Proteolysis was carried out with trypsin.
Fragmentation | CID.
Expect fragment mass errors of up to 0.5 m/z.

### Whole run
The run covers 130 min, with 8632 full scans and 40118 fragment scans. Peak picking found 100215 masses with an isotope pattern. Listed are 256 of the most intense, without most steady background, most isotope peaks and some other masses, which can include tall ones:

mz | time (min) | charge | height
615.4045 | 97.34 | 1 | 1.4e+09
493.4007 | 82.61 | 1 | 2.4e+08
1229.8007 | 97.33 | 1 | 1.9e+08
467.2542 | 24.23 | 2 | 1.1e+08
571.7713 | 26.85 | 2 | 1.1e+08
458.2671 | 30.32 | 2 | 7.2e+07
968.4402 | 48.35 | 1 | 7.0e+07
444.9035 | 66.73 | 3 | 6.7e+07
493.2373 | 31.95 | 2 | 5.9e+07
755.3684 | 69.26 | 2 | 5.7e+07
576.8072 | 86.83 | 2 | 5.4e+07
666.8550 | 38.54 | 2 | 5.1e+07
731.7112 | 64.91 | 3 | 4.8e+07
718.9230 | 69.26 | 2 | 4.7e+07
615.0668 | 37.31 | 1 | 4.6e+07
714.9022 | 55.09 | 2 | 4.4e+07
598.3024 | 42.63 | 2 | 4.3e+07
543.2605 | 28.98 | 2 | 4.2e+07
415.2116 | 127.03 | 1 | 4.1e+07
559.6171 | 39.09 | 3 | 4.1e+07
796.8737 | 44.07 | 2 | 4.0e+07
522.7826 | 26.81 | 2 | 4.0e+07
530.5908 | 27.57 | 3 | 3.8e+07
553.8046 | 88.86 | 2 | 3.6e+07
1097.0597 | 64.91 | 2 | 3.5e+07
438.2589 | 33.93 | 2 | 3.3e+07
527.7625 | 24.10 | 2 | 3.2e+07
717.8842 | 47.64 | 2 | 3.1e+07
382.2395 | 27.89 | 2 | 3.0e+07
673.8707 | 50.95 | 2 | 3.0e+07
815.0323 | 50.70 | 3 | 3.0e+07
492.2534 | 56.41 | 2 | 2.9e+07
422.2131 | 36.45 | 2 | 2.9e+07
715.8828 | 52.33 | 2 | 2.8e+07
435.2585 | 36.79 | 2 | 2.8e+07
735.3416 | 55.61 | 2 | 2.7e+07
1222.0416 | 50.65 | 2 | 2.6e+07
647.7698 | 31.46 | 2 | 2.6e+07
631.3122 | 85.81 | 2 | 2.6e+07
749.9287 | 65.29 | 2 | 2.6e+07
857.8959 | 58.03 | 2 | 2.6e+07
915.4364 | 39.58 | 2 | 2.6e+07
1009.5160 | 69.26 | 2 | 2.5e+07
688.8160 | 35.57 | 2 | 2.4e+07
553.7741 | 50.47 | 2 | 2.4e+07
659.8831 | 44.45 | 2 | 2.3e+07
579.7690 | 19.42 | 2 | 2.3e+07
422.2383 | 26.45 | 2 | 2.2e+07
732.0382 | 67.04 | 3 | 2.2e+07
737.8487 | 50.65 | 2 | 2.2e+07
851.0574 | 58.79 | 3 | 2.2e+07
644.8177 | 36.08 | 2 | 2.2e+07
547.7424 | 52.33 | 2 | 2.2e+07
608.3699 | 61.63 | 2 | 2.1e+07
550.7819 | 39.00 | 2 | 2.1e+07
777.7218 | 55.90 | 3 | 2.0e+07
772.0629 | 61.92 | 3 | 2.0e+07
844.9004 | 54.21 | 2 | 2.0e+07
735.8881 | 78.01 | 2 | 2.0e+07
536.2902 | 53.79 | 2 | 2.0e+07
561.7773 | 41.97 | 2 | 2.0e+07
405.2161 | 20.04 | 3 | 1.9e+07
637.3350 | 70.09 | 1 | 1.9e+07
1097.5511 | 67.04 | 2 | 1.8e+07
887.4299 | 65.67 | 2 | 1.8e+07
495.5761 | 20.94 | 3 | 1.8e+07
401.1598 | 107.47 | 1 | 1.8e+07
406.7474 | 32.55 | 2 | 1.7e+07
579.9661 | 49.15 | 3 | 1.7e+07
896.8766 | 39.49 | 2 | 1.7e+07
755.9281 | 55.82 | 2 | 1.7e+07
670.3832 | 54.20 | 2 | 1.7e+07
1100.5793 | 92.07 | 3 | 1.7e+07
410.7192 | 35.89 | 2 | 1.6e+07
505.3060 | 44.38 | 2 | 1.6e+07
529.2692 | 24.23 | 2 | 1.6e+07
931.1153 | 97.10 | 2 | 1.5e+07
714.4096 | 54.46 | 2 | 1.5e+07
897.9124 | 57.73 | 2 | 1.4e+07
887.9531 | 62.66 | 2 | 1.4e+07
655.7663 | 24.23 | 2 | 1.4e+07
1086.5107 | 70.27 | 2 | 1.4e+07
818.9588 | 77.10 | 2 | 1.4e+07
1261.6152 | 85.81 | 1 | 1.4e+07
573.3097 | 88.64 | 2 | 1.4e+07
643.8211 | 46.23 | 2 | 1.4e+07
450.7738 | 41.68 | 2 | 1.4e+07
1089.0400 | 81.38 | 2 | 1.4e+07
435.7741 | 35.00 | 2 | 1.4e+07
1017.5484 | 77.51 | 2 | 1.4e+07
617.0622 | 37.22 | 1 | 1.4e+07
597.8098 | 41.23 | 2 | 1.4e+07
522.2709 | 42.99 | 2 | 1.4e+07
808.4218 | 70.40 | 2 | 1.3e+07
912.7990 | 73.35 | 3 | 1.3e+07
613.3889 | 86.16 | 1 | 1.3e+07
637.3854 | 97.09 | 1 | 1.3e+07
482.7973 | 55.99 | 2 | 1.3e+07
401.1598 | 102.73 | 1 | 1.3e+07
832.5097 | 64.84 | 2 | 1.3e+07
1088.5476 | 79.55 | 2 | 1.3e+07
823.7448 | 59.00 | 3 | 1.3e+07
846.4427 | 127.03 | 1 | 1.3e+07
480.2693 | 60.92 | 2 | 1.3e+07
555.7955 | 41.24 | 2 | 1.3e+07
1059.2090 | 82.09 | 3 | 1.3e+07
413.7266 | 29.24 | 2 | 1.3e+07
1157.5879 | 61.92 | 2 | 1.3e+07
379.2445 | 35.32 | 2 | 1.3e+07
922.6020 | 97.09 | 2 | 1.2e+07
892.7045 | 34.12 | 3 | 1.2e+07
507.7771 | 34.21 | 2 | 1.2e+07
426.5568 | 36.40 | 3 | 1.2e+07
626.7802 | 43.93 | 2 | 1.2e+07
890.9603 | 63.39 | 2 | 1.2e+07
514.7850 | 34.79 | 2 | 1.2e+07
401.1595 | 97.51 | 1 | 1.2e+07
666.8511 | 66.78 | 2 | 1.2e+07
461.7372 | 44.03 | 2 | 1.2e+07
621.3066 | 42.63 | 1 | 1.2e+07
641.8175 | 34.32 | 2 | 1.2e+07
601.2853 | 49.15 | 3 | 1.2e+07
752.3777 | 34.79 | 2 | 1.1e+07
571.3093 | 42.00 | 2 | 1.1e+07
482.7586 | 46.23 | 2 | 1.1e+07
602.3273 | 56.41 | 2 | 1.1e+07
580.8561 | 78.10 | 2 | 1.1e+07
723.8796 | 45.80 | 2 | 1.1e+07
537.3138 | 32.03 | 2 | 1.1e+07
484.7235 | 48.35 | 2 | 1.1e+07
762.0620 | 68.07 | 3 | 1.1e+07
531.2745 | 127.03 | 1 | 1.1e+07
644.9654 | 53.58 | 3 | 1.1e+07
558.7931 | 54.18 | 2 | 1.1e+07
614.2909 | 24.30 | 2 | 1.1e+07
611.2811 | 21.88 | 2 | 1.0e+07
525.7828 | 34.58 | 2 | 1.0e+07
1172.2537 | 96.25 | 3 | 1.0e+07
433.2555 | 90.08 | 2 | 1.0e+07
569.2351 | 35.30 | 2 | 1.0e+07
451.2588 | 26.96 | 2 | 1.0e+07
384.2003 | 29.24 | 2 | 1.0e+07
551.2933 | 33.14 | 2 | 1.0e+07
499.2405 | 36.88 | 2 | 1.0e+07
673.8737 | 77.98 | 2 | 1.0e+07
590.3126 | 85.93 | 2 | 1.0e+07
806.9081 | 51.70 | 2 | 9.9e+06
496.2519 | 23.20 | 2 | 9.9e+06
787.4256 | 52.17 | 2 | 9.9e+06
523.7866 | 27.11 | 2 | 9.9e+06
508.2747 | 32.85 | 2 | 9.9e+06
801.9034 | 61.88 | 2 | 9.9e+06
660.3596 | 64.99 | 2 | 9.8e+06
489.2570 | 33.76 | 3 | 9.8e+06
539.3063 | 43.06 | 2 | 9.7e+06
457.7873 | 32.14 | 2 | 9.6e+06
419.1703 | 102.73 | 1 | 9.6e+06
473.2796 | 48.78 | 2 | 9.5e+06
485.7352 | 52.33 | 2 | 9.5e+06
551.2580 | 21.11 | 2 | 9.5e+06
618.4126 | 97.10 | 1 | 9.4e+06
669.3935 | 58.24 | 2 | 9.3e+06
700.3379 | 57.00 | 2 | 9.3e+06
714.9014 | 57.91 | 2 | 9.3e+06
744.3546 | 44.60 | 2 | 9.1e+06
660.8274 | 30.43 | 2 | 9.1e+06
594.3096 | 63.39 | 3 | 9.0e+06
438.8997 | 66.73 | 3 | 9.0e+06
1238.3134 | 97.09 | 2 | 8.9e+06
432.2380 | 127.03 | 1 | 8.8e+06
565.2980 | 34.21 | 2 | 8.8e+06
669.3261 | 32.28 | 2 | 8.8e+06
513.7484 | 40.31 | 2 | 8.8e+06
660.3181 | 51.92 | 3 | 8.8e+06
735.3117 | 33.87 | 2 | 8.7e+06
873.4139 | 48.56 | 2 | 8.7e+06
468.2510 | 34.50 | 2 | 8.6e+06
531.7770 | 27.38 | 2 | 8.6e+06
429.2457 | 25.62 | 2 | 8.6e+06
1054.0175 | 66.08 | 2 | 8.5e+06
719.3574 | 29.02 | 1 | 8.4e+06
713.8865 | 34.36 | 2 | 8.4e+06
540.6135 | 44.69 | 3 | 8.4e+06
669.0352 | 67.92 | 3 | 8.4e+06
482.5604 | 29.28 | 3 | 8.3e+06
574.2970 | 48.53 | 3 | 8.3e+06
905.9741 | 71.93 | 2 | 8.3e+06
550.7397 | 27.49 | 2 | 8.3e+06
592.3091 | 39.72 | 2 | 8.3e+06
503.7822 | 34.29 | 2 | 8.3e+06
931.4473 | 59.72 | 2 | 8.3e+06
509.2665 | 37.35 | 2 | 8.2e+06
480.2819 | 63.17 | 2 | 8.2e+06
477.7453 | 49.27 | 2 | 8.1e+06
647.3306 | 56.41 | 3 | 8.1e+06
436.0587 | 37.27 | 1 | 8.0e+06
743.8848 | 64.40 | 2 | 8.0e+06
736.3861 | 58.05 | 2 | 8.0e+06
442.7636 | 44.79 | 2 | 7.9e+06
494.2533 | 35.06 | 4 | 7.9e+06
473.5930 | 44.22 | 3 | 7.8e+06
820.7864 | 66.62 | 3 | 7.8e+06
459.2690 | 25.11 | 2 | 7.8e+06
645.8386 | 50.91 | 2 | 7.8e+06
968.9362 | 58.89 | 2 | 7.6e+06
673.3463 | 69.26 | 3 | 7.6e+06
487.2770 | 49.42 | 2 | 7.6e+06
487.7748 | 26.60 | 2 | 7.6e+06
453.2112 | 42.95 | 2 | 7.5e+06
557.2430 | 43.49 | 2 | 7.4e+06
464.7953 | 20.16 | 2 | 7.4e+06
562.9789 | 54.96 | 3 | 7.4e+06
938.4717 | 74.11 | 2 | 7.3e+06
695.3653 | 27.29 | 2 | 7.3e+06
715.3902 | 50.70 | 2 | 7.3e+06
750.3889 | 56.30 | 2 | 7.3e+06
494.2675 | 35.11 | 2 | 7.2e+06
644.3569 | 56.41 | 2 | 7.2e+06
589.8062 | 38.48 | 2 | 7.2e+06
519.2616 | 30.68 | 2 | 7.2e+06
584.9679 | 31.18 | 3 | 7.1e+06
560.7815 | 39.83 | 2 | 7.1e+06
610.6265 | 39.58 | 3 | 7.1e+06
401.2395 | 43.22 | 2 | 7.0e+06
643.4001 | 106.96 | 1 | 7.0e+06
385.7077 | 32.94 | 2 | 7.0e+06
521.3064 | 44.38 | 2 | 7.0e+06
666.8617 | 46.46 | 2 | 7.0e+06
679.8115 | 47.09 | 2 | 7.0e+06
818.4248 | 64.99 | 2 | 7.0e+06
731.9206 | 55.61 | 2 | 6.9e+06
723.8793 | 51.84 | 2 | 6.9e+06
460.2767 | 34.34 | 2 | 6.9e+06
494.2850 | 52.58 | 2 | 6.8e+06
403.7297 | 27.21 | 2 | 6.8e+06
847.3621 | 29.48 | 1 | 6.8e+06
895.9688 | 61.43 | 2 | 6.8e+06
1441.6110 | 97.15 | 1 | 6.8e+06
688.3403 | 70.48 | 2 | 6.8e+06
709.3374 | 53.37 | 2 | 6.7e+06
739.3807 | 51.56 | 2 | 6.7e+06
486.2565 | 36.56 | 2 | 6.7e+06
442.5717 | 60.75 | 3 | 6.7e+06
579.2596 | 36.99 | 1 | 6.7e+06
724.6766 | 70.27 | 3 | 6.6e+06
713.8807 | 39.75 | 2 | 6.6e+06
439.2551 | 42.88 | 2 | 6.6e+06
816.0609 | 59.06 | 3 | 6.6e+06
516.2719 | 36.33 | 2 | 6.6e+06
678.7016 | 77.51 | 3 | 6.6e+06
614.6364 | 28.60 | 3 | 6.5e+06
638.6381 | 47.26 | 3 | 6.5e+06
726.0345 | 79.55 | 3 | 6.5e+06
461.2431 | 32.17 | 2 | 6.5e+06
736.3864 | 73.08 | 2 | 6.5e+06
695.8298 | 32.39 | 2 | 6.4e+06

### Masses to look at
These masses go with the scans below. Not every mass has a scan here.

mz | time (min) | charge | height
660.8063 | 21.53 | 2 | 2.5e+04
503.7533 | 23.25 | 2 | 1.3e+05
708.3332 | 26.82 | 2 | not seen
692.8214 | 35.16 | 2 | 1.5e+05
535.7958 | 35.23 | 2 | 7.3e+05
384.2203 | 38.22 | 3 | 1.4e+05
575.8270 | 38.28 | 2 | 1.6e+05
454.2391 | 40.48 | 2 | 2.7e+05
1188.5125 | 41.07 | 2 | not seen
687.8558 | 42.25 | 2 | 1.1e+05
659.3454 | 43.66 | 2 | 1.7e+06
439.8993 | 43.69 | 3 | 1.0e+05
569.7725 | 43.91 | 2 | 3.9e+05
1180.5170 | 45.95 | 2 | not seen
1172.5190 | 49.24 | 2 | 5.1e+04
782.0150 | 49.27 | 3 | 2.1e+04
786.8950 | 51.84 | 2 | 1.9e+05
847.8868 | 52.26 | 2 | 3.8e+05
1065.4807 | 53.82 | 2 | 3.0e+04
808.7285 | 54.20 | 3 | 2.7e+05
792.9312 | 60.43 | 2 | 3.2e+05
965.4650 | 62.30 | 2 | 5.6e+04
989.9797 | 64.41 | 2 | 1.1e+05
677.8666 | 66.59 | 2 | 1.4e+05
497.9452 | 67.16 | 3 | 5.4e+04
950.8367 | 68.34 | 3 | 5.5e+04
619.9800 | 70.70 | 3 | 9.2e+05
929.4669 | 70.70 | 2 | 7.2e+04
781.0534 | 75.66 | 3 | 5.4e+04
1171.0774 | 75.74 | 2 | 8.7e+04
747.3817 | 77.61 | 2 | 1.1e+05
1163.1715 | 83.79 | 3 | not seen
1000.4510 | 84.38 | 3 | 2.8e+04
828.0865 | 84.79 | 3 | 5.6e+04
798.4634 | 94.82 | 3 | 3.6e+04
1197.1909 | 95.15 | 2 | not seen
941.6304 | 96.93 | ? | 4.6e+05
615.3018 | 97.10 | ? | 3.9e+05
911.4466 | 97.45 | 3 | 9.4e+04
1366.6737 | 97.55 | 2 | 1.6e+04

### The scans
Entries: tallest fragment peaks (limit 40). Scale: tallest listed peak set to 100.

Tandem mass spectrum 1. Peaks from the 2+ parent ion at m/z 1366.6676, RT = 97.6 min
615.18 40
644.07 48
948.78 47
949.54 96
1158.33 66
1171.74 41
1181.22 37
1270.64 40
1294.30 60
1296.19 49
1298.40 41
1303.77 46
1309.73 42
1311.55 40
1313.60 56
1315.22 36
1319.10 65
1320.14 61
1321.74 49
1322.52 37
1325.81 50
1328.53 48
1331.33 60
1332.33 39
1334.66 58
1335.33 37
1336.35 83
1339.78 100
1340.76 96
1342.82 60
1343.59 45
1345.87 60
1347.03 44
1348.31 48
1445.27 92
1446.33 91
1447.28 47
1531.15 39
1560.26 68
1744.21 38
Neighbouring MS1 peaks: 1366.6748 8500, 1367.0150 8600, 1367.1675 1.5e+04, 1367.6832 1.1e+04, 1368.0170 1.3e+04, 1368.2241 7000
Peptide call: [Acetyl]-SFAEQAC[Carbamidomethyl]AYAALILHDDGIPITGEK
Assignment confidence: 0.60
Runners-up: other - 0.40
Peaks accounted for: y6 644.07; y18^2+ 948.78; y11 1181.22; y12 1294.30

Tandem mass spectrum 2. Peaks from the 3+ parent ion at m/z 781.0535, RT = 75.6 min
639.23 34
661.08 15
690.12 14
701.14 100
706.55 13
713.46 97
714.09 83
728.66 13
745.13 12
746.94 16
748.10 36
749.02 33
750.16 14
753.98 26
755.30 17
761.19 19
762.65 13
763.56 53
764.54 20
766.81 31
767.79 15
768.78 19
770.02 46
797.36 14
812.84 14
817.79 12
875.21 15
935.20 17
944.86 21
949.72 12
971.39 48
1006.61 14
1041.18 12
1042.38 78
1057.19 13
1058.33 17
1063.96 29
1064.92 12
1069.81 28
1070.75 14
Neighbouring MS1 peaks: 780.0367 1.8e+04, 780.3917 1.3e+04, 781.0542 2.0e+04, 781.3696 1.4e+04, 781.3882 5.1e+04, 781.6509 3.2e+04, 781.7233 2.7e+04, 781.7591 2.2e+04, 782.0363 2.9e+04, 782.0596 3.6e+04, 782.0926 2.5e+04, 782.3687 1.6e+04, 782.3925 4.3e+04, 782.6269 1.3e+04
Peptide call: LTYTLDDIEGPFEVSQDGTIK
Assignment confidence: 0.90
Peaks accounted for: y12^2+ 639.23; y6 661.08; y7 748.10; b14^2+ 797.36; y15^2+ 817.79; y16^2+ 875.21; b8 935.20; b19^2+ 1041.18; y19^2+ 1063.96

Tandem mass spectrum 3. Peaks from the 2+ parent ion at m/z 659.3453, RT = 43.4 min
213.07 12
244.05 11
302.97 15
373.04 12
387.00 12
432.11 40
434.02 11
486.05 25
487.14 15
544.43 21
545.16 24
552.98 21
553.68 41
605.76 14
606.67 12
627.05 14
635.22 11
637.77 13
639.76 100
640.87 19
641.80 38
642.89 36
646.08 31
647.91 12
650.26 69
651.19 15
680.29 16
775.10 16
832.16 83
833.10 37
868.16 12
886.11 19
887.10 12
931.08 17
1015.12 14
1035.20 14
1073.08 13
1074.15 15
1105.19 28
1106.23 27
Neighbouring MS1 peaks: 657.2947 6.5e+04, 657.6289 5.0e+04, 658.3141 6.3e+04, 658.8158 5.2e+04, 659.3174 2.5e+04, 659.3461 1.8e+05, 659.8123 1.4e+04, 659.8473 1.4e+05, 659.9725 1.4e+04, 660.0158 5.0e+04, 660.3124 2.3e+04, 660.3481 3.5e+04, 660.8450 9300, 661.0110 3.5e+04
Peptide call: VIACVGETLEQR
Assignment confidence: 0.99
Peaks accounted for: b2 213.07; y2 302.97; b4 387.00; y3 432.11; b5 486.05; y4 545.16; y10^2+ 553.68; y5 646.08; parent-H2O^2+ 650.26; y6 775.10; y7 832.16; y7 M+1 833.10; b9-H2O 868.16; b9 886.11; b9 M+1 887.10; y8 931.08; b10 1015.12; y10 1105.19

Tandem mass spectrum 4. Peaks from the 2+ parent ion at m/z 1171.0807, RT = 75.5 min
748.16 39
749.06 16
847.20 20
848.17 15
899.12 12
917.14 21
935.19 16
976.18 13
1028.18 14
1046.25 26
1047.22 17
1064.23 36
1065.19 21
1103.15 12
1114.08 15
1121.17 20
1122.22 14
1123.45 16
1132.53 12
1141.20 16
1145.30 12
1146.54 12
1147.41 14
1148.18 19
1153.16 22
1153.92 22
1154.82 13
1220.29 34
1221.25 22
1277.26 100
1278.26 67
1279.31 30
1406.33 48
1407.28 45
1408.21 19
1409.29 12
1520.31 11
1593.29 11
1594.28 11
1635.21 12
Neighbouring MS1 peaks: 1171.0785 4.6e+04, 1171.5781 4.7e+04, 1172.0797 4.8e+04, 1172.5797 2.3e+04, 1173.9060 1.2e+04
Peptide call: LTYTLDDIEGPFEVSQDGTIK
Assignment confidence: 0.90
Peaks accounted for: y7 748.16; y7 M+1 749.06; y8 847.20; b8-H2O 917.14; b8 935.19; y9 976.18; b9-H2O 1046.25; b9-H2O M+1 1047.22; b9 1064.23; b9 M+1 1065.19; b10-H2O 1103.15; b10 1121.17; b10 M+1 1122.22; y10 1123.45; y11 1220.29; y11 M+1 1221.25; y12 1277.26; y12 M+1 1278.26; y13 1406.33; y13 M+1 1407.28

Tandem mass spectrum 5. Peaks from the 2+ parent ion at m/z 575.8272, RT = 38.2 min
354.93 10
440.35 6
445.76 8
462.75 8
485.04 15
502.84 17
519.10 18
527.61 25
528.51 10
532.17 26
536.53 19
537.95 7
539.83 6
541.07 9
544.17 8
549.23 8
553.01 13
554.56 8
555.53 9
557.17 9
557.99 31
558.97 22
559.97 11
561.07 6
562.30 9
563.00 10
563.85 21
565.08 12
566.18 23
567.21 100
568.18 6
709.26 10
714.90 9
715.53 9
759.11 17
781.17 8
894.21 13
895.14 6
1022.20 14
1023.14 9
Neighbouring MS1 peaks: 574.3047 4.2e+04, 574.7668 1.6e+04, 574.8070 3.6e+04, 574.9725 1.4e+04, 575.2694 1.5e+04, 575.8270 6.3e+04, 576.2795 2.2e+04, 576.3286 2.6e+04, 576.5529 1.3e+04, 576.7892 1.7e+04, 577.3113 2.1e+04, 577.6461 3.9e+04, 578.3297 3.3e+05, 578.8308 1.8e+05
Peptide call: KQLFDALTSK
Assignment confidence: 0.95
Peaks accounted for: y5 519.10; y7 781.17; y8 894.21; y8 M+1 895.14; y9 1022.20; y9 M+1 1023.14

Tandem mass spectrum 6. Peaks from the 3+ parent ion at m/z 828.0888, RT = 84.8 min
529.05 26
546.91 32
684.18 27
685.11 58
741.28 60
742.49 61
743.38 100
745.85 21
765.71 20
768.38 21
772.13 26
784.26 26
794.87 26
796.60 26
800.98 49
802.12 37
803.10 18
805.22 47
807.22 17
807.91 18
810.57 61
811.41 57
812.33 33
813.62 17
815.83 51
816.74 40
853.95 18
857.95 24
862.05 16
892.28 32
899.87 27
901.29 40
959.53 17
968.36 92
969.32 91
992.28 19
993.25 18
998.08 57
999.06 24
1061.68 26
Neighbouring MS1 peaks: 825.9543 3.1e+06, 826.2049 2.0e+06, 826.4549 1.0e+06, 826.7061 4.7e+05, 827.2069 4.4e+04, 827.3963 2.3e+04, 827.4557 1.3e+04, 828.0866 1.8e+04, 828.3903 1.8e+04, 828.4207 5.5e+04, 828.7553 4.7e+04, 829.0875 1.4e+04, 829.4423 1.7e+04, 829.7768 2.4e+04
Peptide call: DGTC[Carbamidomethyl]LPGTPVPPIYC[Carbamidomethyl]IGPLIADR
Assignment confidence: 0.45
Runners-up: other - 0.55
Peaks accounted for: b5-H2O 529.05; b5 546.91; y6 684.18; y7 741.28; y13^2+ 743.38; b17^2+ 899.87; y18-H2O^2+ 959.53; y18^2+ 968.36; b10 998.08; b10 M+1 999.06; b20^2+ 1061.68

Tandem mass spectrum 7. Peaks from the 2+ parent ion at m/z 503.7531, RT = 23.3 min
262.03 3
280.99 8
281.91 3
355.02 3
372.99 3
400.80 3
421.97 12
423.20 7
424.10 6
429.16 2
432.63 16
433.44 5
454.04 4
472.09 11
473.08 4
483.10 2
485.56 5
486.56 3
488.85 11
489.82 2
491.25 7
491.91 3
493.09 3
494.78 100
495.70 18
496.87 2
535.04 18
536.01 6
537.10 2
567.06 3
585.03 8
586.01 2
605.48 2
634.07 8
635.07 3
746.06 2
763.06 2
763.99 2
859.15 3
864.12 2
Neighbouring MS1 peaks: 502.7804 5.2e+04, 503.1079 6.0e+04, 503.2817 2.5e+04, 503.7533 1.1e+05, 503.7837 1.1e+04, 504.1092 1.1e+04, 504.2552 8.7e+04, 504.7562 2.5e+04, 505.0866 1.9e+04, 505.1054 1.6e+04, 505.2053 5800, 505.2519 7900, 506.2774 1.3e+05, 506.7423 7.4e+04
Peptide call: AATEVIC[Carbamidomethyl]SR
Assignment confidence: 0.99
Peaks accounted for: y2 262.03; b4-H2O 355.02; b4 372.99; y3 421.97; y7^2+ 432.63; b5-H2O 454.04; b5 472.09; b5 M+1 473.08; parent-H2O^2+ 494.78; y4 535.04; y4 M+1 536.01; b6-H2O 567.06; b6 585.03; b6 M+1 586.01; y5 634.07; y5 M+1 635.07

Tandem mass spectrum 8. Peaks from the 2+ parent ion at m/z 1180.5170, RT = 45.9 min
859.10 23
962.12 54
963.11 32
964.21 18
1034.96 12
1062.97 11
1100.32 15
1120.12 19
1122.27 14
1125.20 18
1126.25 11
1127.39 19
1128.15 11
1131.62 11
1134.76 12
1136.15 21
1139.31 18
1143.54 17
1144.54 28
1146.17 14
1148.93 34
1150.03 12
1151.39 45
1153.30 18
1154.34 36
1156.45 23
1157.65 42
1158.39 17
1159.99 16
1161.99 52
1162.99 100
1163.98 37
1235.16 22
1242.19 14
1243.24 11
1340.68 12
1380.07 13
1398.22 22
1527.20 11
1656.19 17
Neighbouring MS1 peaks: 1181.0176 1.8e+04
Peptide call: M[Oxidation]LSDGAIEYEDGTPATESQMAK
Assignment confidence: 0.60
Runners-up: other - 0.40
Peaks accounted for: y9 962.12; y9 M+1 963.11; y11 1120.12; b10 1125.20; b10 M+1 1126.25; y12 1235.16; b13 1398.22; y14 1527.20

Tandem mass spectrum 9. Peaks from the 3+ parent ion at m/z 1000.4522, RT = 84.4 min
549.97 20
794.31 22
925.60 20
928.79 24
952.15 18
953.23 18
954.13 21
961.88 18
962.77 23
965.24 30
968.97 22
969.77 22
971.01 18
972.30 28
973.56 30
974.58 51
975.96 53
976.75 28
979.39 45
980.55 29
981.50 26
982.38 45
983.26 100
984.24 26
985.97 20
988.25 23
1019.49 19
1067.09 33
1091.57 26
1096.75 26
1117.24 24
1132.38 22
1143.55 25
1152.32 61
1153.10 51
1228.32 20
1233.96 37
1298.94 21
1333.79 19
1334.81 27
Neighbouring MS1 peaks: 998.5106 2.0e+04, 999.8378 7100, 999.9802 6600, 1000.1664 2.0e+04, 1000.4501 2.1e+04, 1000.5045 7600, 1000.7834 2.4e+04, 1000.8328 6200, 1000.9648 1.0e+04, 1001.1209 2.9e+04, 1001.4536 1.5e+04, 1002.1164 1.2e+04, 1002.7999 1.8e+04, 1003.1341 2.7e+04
Peptide call: TQQTAIDNFMVQELDGTQNEWGWC[Carbamidomethyl]K
Assignment confidence: 0.60
Runners-up: other - 0.40
Peaks accounted for: y15^2+ 925.60; y7 979.39; y7 M+1 980.55; b9 1019.49; b20^2+ or b10-H2O 1132.38

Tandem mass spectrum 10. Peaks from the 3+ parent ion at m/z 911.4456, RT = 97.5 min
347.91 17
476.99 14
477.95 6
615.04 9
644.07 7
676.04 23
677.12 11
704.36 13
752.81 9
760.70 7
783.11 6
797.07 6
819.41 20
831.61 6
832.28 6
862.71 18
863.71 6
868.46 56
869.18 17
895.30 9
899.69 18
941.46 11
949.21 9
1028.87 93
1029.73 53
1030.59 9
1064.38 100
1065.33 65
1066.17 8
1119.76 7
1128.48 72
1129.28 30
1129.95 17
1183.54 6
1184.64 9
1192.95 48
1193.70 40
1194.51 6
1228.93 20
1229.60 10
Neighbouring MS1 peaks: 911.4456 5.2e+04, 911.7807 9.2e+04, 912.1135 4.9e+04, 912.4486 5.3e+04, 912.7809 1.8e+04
Peptide call: [Acetyl]-SFAEQAC[Carbamidomethyl]AYAALILHDDGIPITGEK
Assignment confidence: 0.90
Peaks accounted for: b3 347.91; b4 476.99; b4 M+1 477.95; y6 644.07; b6 676.04; b6 M+1 677.12; y13^2+ 704.36; y21^3+ 752.81; y14^2+ 760.70; y23^3+ 819.41; y16^2+ 832.28; y24^3+ 868.46; y18^2+ 949.21; y19^2+ 1028.87; y20^2+ 1064.38; y21^2+ 1128.48; y22^2+ 1192.95; b23^2+ or y23^2+ 1228.93

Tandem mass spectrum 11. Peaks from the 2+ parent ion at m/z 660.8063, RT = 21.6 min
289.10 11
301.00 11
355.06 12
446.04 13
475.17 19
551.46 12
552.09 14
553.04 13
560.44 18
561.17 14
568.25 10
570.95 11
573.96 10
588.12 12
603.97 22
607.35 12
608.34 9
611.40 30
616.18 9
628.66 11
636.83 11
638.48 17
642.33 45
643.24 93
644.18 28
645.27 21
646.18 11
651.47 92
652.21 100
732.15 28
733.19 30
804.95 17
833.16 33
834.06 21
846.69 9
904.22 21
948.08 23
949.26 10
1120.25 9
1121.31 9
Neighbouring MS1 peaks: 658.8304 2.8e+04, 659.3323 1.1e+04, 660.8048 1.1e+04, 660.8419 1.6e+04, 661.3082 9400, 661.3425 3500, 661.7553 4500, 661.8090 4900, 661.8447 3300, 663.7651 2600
Peptide call: ADSVNTEESVNR
Assignment confidence: 0.99
Peaks accounted for: y2 289.10; b4-H2O 355.06; y4 475.17; b6-NH3 570.95; b6 588.12; y5 603.97; parent-H2O^2+ 651.47; y6 733.19; y8 948.08; y8 M+1 949.26

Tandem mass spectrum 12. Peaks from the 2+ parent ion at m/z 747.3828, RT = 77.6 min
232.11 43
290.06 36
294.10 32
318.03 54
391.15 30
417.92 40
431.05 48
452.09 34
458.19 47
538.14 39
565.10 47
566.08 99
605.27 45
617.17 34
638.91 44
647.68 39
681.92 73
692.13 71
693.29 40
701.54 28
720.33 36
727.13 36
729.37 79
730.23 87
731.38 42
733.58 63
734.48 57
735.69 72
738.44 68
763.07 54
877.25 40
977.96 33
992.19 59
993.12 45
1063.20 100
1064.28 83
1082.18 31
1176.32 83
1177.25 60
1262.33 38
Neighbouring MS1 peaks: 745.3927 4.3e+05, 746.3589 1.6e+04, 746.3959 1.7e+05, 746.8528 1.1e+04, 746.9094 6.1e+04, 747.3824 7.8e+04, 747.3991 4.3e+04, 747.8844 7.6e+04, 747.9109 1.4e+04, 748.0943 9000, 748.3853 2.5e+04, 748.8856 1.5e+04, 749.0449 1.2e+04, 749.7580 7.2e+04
Peptide call: MWLADNASFLLGR
Assignment confidence: 0.99
Peaks accounted for: y2 232.11; a2 290.06; b2 318.03; b3 431.05; y4 458.19; y5 605.27; b5 617.17; y12^2+ 681.92; y6 692.13; y6 M+1 693.29; parent-H2O^2+ 738.44; y7 763.07; y8 877.25; y9 992.19; y9 M+1 993.12; y10 1063.20; y10 M+1 1064.28; y11 1176.32; y11 M+1 1177.25; b11 1262.33

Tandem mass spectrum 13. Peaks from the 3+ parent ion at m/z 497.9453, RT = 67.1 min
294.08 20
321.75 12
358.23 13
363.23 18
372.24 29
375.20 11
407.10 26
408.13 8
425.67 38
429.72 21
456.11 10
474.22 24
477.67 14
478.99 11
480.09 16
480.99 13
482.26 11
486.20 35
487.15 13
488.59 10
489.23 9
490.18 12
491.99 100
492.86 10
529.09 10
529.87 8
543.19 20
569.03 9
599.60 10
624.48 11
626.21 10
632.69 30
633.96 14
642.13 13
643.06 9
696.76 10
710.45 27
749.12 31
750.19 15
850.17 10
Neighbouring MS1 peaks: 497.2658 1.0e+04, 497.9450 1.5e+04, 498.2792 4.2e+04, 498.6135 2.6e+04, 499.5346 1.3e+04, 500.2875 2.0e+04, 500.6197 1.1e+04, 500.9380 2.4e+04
Peptide call: VKWDLTDNLIFK
Assignment confidence: 0.99
Peaks accounted for: y2 294.08; b5^2+ 321.75; b6^2+ 372.24; y6^2+ 375.20; y3 407.10; y3 M+1 408.13; y7^2+ 425.67; b7^2+ 429.72; y8^2+ 482.26; parent-H2O^3+ 491.99; b4 529.09; b9^2+ 543.19; b10^2+ 599.60; y10^2+ 632.69; b5 642.13; y11^2+ 696.76; y6 749.12; y6 M+1 750.19; y7 850.17

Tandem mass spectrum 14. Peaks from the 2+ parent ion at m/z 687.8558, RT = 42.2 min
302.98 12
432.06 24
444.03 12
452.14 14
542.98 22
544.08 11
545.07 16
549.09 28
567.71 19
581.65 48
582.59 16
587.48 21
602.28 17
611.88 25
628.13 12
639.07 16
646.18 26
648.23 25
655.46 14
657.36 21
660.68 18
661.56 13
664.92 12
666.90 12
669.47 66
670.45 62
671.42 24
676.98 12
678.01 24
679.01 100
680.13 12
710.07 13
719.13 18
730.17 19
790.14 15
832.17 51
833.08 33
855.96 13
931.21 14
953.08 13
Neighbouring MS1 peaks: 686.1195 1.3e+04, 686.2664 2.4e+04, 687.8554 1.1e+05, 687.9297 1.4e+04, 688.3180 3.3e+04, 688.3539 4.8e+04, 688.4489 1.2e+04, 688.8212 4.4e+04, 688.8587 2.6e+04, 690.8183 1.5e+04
Compared with scan 3, the neutral mass is about 57.02 Da heavier. The peaks in common include that scan's y2, y3, y4, y5, y7 and y8. Moved by the same mass: scan 3's b4 to 444.03, b5 to 542.98.
Peptide call: VIAC[Carbamidomethyl]VGETLEQR
Assignment confidence: 0.99
Peaks accounted for: y2 302.98; y3 432.06; b4 444.03; b5 542.98; y4 545.07; y10^2+ 581.65; y5-H2O 628.13; y5 646.18; parent-H2O^2+ 679.01; y7 832.17; y7 M+1 833.08; y8 931.21

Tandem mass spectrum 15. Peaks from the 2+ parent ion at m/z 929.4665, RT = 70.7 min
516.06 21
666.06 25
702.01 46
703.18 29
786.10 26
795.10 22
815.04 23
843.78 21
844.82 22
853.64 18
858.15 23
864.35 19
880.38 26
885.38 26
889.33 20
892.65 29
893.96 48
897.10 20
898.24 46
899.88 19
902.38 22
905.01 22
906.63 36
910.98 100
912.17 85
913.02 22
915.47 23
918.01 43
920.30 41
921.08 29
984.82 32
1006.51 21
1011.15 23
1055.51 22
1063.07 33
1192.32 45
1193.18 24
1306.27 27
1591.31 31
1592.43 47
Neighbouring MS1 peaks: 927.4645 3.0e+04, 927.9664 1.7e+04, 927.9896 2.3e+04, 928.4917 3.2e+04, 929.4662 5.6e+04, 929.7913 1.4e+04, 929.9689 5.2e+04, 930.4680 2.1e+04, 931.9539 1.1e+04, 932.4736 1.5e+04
Peptide call: HETANIETFLWGVANR
Assignment confidence: 0.90
Peaks accounted for: y5 516.06; b6 666.06; y6 702.01; b7 795.10; y7 815.04; parent-H2O^2+ 920.30; y9 1063.07; y10 1192.32; y10 M+1 1193.18

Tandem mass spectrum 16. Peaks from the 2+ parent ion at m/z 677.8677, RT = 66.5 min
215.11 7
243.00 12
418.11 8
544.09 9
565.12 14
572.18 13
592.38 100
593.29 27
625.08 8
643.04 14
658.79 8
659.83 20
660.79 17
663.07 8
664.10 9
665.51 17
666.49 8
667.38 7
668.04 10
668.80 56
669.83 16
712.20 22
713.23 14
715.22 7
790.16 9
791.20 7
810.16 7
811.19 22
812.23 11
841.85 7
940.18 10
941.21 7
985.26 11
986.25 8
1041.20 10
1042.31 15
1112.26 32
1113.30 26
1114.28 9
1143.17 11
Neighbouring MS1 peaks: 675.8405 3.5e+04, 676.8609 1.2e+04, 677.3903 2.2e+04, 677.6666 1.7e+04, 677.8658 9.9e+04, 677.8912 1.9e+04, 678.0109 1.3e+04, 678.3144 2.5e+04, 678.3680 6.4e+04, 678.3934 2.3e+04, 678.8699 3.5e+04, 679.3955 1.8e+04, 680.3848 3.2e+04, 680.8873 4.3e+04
Peptide call: IEATEVFFAVTK
Assignment confidence: 0.99
Peaks accounted for: a2 215.11; b2 243.00; y4 418.11; b5 544.09; y5 565.12; b6-H2O 625.08; b6 643.04; parent-H2O^2+ 668.80; y6 712.20; b7 790.16; y7 811.19; y7 M+1 812.23; y8 940.18; y8 M+1 941.21; y9 1041.20; y10 1112.26; y10 M+1 1113.30

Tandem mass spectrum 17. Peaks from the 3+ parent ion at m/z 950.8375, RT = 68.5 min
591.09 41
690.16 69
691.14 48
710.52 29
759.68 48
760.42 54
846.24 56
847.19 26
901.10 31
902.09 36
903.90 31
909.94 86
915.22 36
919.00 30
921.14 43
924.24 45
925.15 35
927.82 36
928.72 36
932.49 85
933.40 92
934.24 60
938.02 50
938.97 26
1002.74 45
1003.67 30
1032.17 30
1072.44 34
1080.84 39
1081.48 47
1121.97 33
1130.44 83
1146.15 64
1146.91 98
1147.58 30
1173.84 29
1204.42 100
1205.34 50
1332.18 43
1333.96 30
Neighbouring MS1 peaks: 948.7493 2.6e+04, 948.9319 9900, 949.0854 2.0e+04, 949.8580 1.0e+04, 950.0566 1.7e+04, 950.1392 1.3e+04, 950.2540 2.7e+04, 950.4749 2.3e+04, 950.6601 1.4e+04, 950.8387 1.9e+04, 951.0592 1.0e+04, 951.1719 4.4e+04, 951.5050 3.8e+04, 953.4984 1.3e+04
Peptide call: IGQISHSVVLGTLNVGDQGEGVVSDLTR
Assignment confidence: 0.90
Peaks accounted for: y5 591.09; y6 690.16; b14^2+ 710.52; b15^2+ 759.68; y8 846.24; y8 M+1 847.19; b18^2+ 909.94; b20^2+ 1002.74; y10 1032.17; b22^2+ 1080.84; b23^2+ 1130.44; b24^2+ 1173.84

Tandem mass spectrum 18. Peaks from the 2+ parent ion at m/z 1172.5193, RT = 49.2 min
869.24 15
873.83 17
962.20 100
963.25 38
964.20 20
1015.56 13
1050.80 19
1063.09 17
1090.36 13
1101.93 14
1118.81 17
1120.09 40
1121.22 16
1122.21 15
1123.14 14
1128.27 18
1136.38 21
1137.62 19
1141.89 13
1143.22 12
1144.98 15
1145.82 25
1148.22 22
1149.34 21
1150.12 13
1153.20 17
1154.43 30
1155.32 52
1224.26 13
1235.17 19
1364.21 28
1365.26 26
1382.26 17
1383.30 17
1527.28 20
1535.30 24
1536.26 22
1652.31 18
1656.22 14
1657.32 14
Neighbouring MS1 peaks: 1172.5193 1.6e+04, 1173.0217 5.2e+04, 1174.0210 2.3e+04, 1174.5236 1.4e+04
Peptide call: MLSDGAIEYEDGTPATESQMAK
Assignment confidence: 0.90
Peaks accounted for: y9 962.20; y9 M+1 963.25; y10 1063.09; y11 1120.09; y11 M+1 1121.22; b11 1224.26; y12 1235.17; y13 1364.21; y13 M+1 1365.26; b13 1382.26; b13 M+1 1383.30; y14 1527.28

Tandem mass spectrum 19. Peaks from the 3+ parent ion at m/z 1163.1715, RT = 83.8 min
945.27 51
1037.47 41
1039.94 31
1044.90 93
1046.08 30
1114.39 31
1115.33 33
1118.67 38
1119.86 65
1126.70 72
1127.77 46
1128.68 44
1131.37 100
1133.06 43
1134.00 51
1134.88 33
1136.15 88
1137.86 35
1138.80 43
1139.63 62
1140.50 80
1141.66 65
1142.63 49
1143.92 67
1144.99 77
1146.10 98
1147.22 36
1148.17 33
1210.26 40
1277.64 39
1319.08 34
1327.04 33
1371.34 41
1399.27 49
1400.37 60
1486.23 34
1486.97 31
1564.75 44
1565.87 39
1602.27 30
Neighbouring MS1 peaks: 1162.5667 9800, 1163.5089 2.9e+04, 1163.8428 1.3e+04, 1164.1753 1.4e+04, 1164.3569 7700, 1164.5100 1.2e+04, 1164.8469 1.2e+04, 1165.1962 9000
Peptide call: NC[Carbamidomethyl]EIPHEGPFC[Carbamidomethyl]DLMWSDPEDIETWAVSPR
Assignment confidence: 0.60
Runners-up: other - 0.40
Peaks accounted for: y8 945.27; b17^2+ 1044.90; y25^2+ 1486.23

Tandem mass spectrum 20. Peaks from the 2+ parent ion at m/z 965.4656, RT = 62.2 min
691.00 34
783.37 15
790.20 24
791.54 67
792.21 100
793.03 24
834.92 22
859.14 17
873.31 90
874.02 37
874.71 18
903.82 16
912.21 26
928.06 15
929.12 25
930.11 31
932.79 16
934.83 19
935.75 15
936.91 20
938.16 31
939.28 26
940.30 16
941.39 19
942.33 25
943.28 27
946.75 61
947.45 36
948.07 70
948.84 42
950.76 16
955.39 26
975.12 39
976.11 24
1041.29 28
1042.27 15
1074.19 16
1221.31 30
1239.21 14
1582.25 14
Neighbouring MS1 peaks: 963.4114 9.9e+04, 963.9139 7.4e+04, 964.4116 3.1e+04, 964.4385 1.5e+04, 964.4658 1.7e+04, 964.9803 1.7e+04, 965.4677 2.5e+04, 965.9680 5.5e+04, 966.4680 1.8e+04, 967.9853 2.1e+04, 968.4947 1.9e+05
Peptide call: LAYPTYFVGQVGEDAN[Deamidated]GK
Assignment confidence: 0.70
Runners-up: other - 0.30
Peaks accounted for: y7 691.00; y8 790.20; y15^2+ 792.21; y16^2+ 873.31; b8 955.39; y10 975.12; y10 M+1 976.11; y11 1074.19; y12 1221.31; b11 1239.21

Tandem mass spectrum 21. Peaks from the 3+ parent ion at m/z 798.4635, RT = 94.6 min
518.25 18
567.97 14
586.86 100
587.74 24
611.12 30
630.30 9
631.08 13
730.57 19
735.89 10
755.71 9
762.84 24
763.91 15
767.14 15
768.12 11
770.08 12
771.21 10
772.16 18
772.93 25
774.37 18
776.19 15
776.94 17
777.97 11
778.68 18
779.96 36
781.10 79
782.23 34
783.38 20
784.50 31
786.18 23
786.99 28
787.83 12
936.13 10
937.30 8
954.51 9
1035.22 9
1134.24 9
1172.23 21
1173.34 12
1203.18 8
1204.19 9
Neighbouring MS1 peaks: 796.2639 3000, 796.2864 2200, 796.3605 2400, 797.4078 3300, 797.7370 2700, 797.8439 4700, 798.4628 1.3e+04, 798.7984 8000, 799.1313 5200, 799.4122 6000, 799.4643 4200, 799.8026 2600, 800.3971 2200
Peptide call: VPPTDVVEVVVSPPYVFLPLVK
Assignment confidence: 0.60
Runners-up: other - 0.40
Peaks accounted for: b11^2+ 567.97; y10^2+ 586.86; b12^2+ 611.12; y11^2+ 630.30; b15-H2O^2+ 781.10

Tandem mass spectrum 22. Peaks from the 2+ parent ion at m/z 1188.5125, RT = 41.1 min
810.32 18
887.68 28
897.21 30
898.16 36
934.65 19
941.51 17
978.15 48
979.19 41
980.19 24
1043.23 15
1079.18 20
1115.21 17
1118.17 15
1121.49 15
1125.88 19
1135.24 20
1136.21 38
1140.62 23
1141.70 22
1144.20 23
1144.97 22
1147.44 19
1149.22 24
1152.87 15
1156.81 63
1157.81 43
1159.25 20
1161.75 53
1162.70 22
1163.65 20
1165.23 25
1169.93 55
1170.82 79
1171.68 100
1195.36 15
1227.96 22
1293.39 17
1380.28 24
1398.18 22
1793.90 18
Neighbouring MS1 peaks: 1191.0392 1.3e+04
Peptide call: M[Oxidation]LSDGAIEYEDGTPATESQM[Oxidation]AK
Assignment confidence: 0.90
Peaks accounted for: y7 810.32; y9 978.15; y10 1079.18; y11-H2O 1118.17; y11 1136.21; y13 or b13-H2O 1380.28; b13 1398.18

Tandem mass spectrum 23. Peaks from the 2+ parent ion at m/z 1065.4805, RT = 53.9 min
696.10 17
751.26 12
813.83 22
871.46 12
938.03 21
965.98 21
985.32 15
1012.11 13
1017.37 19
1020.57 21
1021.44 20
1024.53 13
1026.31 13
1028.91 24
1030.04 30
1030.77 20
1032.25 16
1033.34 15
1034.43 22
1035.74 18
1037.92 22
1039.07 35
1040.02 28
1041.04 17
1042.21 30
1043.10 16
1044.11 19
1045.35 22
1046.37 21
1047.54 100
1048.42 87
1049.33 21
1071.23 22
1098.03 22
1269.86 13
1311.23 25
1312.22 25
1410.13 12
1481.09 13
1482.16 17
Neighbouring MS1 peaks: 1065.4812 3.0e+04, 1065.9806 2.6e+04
Peptide call: TFADDVAVDEEGNAYVTDAK
Assignment confidence: 0.60
Runners-up: other - 0.40
Peaks accounted for: b10-H2O 1045.35

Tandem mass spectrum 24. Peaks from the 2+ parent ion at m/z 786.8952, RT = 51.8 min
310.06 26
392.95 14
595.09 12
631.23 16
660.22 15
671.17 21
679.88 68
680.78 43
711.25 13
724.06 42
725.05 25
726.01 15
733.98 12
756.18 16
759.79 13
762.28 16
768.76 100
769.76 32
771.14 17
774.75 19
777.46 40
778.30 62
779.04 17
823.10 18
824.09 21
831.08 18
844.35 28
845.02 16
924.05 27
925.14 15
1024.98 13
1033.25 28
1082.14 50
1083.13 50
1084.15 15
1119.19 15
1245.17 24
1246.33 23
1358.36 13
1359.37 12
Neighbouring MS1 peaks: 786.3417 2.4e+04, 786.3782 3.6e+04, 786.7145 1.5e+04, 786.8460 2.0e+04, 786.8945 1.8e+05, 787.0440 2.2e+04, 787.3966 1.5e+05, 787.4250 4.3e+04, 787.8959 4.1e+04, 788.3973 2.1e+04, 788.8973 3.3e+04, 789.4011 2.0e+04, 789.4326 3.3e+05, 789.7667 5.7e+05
Peptide call: ITLYGTTVETTDMK
Assignment confidence: 0.99
Peaks accounted for: b3-H2O 310.06; y3 392.95; y5 595.09; b6-H2O 631.23; y12^2+ 679.88; y6 724.06; y6 M+1 725.05; parent-H2O^2+ 777.46; y7 823.10; b8-H2O 831.08; y8 924.05; y8 M+1 925.14; y9 1024.98; y10 1082.14; y11 1245.17; y11 M+1 1246.33; y12 1358.36; y12 M+1 1359.37

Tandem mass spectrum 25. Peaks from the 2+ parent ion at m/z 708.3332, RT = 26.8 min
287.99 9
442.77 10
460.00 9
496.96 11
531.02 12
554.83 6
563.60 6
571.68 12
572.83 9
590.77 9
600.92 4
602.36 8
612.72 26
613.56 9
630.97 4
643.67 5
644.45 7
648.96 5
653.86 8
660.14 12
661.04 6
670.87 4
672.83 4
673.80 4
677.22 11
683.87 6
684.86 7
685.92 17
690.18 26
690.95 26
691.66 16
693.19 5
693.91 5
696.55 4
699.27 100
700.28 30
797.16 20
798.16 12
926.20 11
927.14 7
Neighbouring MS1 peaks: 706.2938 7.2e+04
Peptide call: EC[Carbamidomethyl]TVEHSIVGER
Assignment confidence: 0.99
Peaks accounted for: y4 460.00; y10^2+ 563.60; b5-H2O 600.92; y11^2+ 643.67; y6 660.14; y6 M+1 661.04; parent-H2O^2+ 699.27; y7 797.16; y7 M+1 798.16; y8 926.20; y8 M+1 927.14

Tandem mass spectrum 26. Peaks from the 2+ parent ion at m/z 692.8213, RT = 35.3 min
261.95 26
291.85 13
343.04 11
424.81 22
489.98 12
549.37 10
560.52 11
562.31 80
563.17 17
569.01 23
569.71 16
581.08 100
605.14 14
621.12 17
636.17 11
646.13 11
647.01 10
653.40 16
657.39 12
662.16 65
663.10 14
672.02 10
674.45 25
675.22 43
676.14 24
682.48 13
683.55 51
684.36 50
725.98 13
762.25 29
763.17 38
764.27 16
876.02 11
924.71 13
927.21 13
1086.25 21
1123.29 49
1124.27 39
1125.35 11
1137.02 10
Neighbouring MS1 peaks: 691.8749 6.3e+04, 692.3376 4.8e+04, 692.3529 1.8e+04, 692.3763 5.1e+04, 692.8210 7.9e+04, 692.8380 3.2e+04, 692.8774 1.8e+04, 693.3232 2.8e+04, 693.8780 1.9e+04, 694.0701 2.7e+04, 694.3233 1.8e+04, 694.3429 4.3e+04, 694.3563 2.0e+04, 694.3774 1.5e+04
Peptide call: TC[Carbamidomethyl]PVYQSIC[Carbamidomethyl]TR
Assignment confidence: 0.98
Peaks accounted for: b2 261.95; y4 549.37; y9^2+ 562.31; b5 621.12; y5 636.17; parent-H2O^2+ 683.55; y7 927.21; y9 1123.29; y9 M+1 1124.27

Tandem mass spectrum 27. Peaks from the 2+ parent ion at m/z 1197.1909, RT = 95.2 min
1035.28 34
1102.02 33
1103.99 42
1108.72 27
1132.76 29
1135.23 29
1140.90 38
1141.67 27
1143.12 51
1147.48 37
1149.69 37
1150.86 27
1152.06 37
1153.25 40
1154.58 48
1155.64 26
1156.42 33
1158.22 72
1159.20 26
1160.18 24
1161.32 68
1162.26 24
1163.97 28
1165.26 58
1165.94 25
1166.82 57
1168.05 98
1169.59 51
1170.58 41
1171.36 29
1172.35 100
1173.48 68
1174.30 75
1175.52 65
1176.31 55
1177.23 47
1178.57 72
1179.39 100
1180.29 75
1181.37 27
Peptide call: VPPTDVVEVVVSPPYVFLPLVK
Assignment confidence: 0.60
Runners-up: other - 0.40
Peaks accounted for: none

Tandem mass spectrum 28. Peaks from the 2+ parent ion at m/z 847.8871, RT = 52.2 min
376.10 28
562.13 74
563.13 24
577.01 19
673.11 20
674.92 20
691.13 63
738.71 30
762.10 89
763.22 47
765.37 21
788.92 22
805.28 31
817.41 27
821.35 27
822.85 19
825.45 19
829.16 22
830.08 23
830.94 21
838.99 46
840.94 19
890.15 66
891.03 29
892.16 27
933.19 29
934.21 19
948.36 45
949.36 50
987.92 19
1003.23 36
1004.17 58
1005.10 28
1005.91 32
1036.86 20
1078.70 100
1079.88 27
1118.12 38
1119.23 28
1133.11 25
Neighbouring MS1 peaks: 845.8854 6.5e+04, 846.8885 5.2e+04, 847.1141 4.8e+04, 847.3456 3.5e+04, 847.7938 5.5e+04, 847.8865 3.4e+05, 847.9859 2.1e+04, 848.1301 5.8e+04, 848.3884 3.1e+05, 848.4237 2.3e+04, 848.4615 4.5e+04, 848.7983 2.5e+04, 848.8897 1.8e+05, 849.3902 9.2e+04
Peptide call: FADNEDLQAEWASAK
Assignment confidence: 0.99
Peaks accounted for: y4 376.10; y5 562.13; y5 M+1 563.13; b5 577.01; y6-H2O 673.11; b6-NH3 674.92; y6 691.13; y13^2+ 738.71; y7 762.10; y7 M+1 763.22; b7 805.28; parent-H2O^2+ 838.99; y8 890.15; y8 M+1 891.03; b8 933.19; b8 M+1 934.21; y9 1003.23; b9 1004.17; b9 M+1 1005.10; y10 1118.12; y10 M+1 1119.23; b10 1133.11

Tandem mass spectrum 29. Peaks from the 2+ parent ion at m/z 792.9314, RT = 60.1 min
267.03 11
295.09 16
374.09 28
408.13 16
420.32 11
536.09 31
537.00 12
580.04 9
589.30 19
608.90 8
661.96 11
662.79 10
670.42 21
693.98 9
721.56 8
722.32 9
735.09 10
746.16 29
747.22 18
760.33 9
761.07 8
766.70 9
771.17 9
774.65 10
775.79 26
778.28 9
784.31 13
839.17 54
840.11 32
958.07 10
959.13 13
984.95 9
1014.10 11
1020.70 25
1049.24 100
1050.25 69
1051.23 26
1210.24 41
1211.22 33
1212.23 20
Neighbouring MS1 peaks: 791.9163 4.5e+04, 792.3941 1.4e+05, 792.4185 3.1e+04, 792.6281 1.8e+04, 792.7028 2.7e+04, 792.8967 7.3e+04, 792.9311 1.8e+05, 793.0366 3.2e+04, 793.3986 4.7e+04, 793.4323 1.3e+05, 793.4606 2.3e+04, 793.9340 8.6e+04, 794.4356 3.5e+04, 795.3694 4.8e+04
Peptide call: FFLQPLPPAEAAQR
Assignment confidence: 0.90
Peaks accounted for: a2 267.03; b2 295.09; y3 374.09; b3 408.13; y8^2+ 420.32; b4 536.09; b4 M+1 537.00; y11^2+ 589.30; b6 746.16; y8 839.17; y8 M+1 840.11; y10 1049.24; y10 M+1 1050.25

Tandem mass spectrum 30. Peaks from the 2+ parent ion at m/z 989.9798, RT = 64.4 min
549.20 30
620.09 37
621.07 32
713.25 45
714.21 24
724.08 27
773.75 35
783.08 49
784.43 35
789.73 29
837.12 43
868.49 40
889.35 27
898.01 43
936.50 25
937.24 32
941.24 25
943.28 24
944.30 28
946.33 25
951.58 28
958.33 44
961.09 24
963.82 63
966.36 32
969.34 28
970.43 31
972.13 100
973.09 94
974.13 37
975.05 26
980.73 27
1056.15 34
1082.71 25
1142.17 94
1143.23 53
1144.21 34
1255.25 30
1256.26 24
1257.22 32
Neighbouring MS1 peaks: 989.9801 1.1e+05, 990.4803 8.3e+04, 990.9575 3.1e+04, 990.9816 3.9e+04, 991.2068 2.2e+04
Peptide call: IASSDSYISNSAYANFLR
Assignment confidence: 0.90
Peaks accounted for: y4 549.20; y5 620.09; b7 724.08; y6 783.08; b8 837.12; y8 941.24; parent-H2O^2+ 980.73; y10 1142.17; y10 M+1 1143.23; y11 1255.25; y11 M+1 1256.26

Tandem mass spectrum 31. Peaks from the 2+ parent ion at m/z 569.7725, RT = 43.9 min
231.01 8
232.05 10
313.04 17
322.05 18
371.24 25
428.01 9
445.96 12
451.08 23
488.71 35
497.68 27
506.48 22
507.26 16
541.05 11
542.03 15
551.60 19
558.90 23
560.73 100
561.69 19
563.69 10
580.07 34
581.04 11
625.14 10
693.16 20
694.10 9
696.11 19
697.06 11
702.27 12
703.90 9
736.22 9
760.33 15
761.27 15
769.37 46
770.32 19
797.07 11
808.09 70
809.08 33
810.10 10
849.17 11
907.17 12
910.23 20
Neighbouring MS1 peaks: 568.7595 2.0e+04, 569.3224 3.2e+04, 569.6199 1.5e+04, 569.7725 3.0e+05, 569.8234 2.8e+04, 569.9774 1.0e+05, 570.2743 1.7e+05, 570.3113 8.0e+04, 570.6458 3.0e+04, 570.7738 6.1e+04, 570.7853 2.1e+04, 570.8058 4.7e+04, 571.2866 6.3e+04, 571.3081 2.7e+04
Peptide call: SGSVDLEEFR
Assignment confidence: 0.99
Peaks accounted for: b3 232.05; b4-H2O 313.04; y2 322.05; b5-H2O 428.01; b5 445.96; y3 451.08; y8-H2O^2+ 488.71; y8^2+ 497.68; b6-H2O 541.05; parent-H2O^2+ 560.73; y4 580.07; y4 M+1 581.04; y5 693.16; y5 M+1 694.10; y6 808.09; y6 M+1 809.08; y7 907.17

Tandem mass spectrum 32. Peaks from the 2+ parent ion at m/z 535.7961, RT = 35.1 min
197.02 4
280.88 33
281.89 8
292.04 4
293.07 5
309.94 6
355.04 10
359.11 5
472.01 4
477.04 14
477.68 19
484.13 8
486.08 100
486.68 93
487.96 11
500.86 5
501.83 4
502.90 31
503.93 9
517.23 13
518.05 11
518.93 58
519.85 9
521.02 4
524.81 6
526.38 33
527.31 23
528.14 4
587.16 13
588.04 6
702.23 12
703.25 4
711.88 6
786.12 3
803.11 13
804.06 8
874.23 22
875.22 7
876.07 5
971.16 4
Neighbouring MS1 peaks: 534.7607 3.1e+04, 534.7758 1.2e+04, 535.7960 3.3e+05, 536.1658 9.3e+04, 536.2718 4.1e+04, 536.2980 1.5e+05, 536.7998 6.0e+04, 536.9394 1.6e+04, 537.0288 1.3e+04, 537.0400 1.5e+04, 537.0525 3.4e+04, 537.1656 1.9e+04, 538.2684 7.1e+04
Peptide call: VPATDVEALR
Assignment confidence: 0.99
Peaks accounted for: b2 197.02; y3 359.11; y9-H2O^2+ 477.04; b5 484.13; y9^2+ 486.08; y4 487.96; parent-H2O^2+ 526.38; y5 587.16; y5 M+1 588.04; y6 702.23; y6 M+1 703.25; y7-NH3 786.12; y7 803.11; y7 M+1 804.06; y8 874.23; y8 M+1 875.22; y9 971.16

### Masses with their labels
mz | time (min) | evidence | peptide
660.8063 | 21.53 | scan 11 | ADSVNTEESVNR
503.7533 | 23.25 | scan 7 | AATEVIC[Carbamidomethyl]SR
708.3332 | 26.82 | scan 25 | EC[Carbamidomethyl]TVEHSIVGER
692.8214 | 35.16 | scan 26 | TC[Carbamidomethyl]PVYQSIC[Carbamidomethyl]TR
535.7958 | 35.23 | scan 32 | VPATDVEALR
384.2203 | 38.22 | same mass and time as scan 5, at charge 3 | KQLFDALTSK
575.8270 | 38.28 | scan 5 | KQLFDALTSK
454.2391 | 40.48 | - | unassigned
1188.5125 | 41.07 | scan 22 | M[Oxidation]LSDGAIEYEDGTPATESQM[Oxidation]AK
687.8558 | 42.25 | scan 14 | VIAC[Carbamidomethyl]VGETLEQR
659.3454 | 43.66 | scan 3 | VIACVGETLEQR
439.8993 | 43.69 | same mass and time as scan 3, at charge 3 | VIACVGETLEQR
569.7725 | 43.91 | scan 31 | SGSVDLEEFR
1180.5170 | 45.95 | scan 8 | M[Oxidation]LSDGAIEYEDGTPATESQMAK (uncertain)
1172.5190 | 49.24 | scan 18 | MLSDGAIEYEDGTPATESQMAK
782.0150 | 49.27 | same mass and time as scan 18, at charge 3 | MLSDGAIEYEDGTPATESQMAK
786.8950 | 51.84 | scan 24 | ITLYGTTVETTDMK
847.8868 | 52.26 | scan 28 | FADNEDLQAEWASAK
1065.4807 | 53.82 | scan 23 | TFADDVAVDEEGNAYVTDAK (uncertain)
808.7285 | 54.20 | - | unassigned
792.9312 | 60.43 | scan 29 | FFLQPLPPAEAAQR
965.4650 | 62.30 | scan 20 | LAYPTYFVGQVGEDAN[Deamidated]GK (uncertain)
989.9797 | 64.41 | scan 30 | IASSDSYISNSAYANFLR
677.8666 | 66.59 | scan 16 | IEATEVFFAVTK
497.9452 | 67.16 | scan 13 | VKWDLTDNLIFK
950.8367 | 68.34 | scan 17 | IGQISHSVVLGTLNVGDQGEGVVSDLTR
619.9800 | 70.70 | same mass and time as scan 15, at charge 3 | HETANIETFLWGVANR
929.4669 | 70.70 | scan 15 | HETANIETFLWGVANR
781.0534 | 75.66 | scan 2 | LTYTLDDIEGPFEVSQDGTIK
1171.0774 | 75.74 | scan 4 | LTYTLDDIEGPFEVSQDGTIK
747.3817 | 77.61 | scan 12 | MWLADNASFLLGR
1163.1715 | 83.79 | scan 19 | NC[Carbamidomethyl]EIPHEGPFC[Carbamidomethyl]DLMWSDPEDIETWAVSPR (uncertain)
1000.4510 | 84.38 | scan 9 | TQQTAIDNFMVQELDGTQNEWGWC[Carbamidomethyl]K (uncertain)
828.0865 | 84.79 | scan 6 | DGTC[Carbamidomethyl]LPGTPVPPIYC[Carbamidomethyl]IGPLIADR (only a guess)
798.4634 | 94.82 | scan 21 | VPPTDVVEVVVSPPYVFLPLVK (uncertain)
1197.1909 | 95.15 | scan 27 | VPPTDVVEVVVSPPYVFLPLVK (uncertain)
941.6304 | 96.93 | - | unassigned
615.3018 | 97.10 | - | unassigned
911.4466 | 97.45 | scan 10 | [Acetyl]-SFAEQAC[Carbamidomethyl]AYAALILHDDGIPITGEK
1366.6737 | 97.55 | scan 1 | [Acetyl]-SFAEQAC[Carbamidomethyl]AYAALILHDDGIPITGEK (uncertain)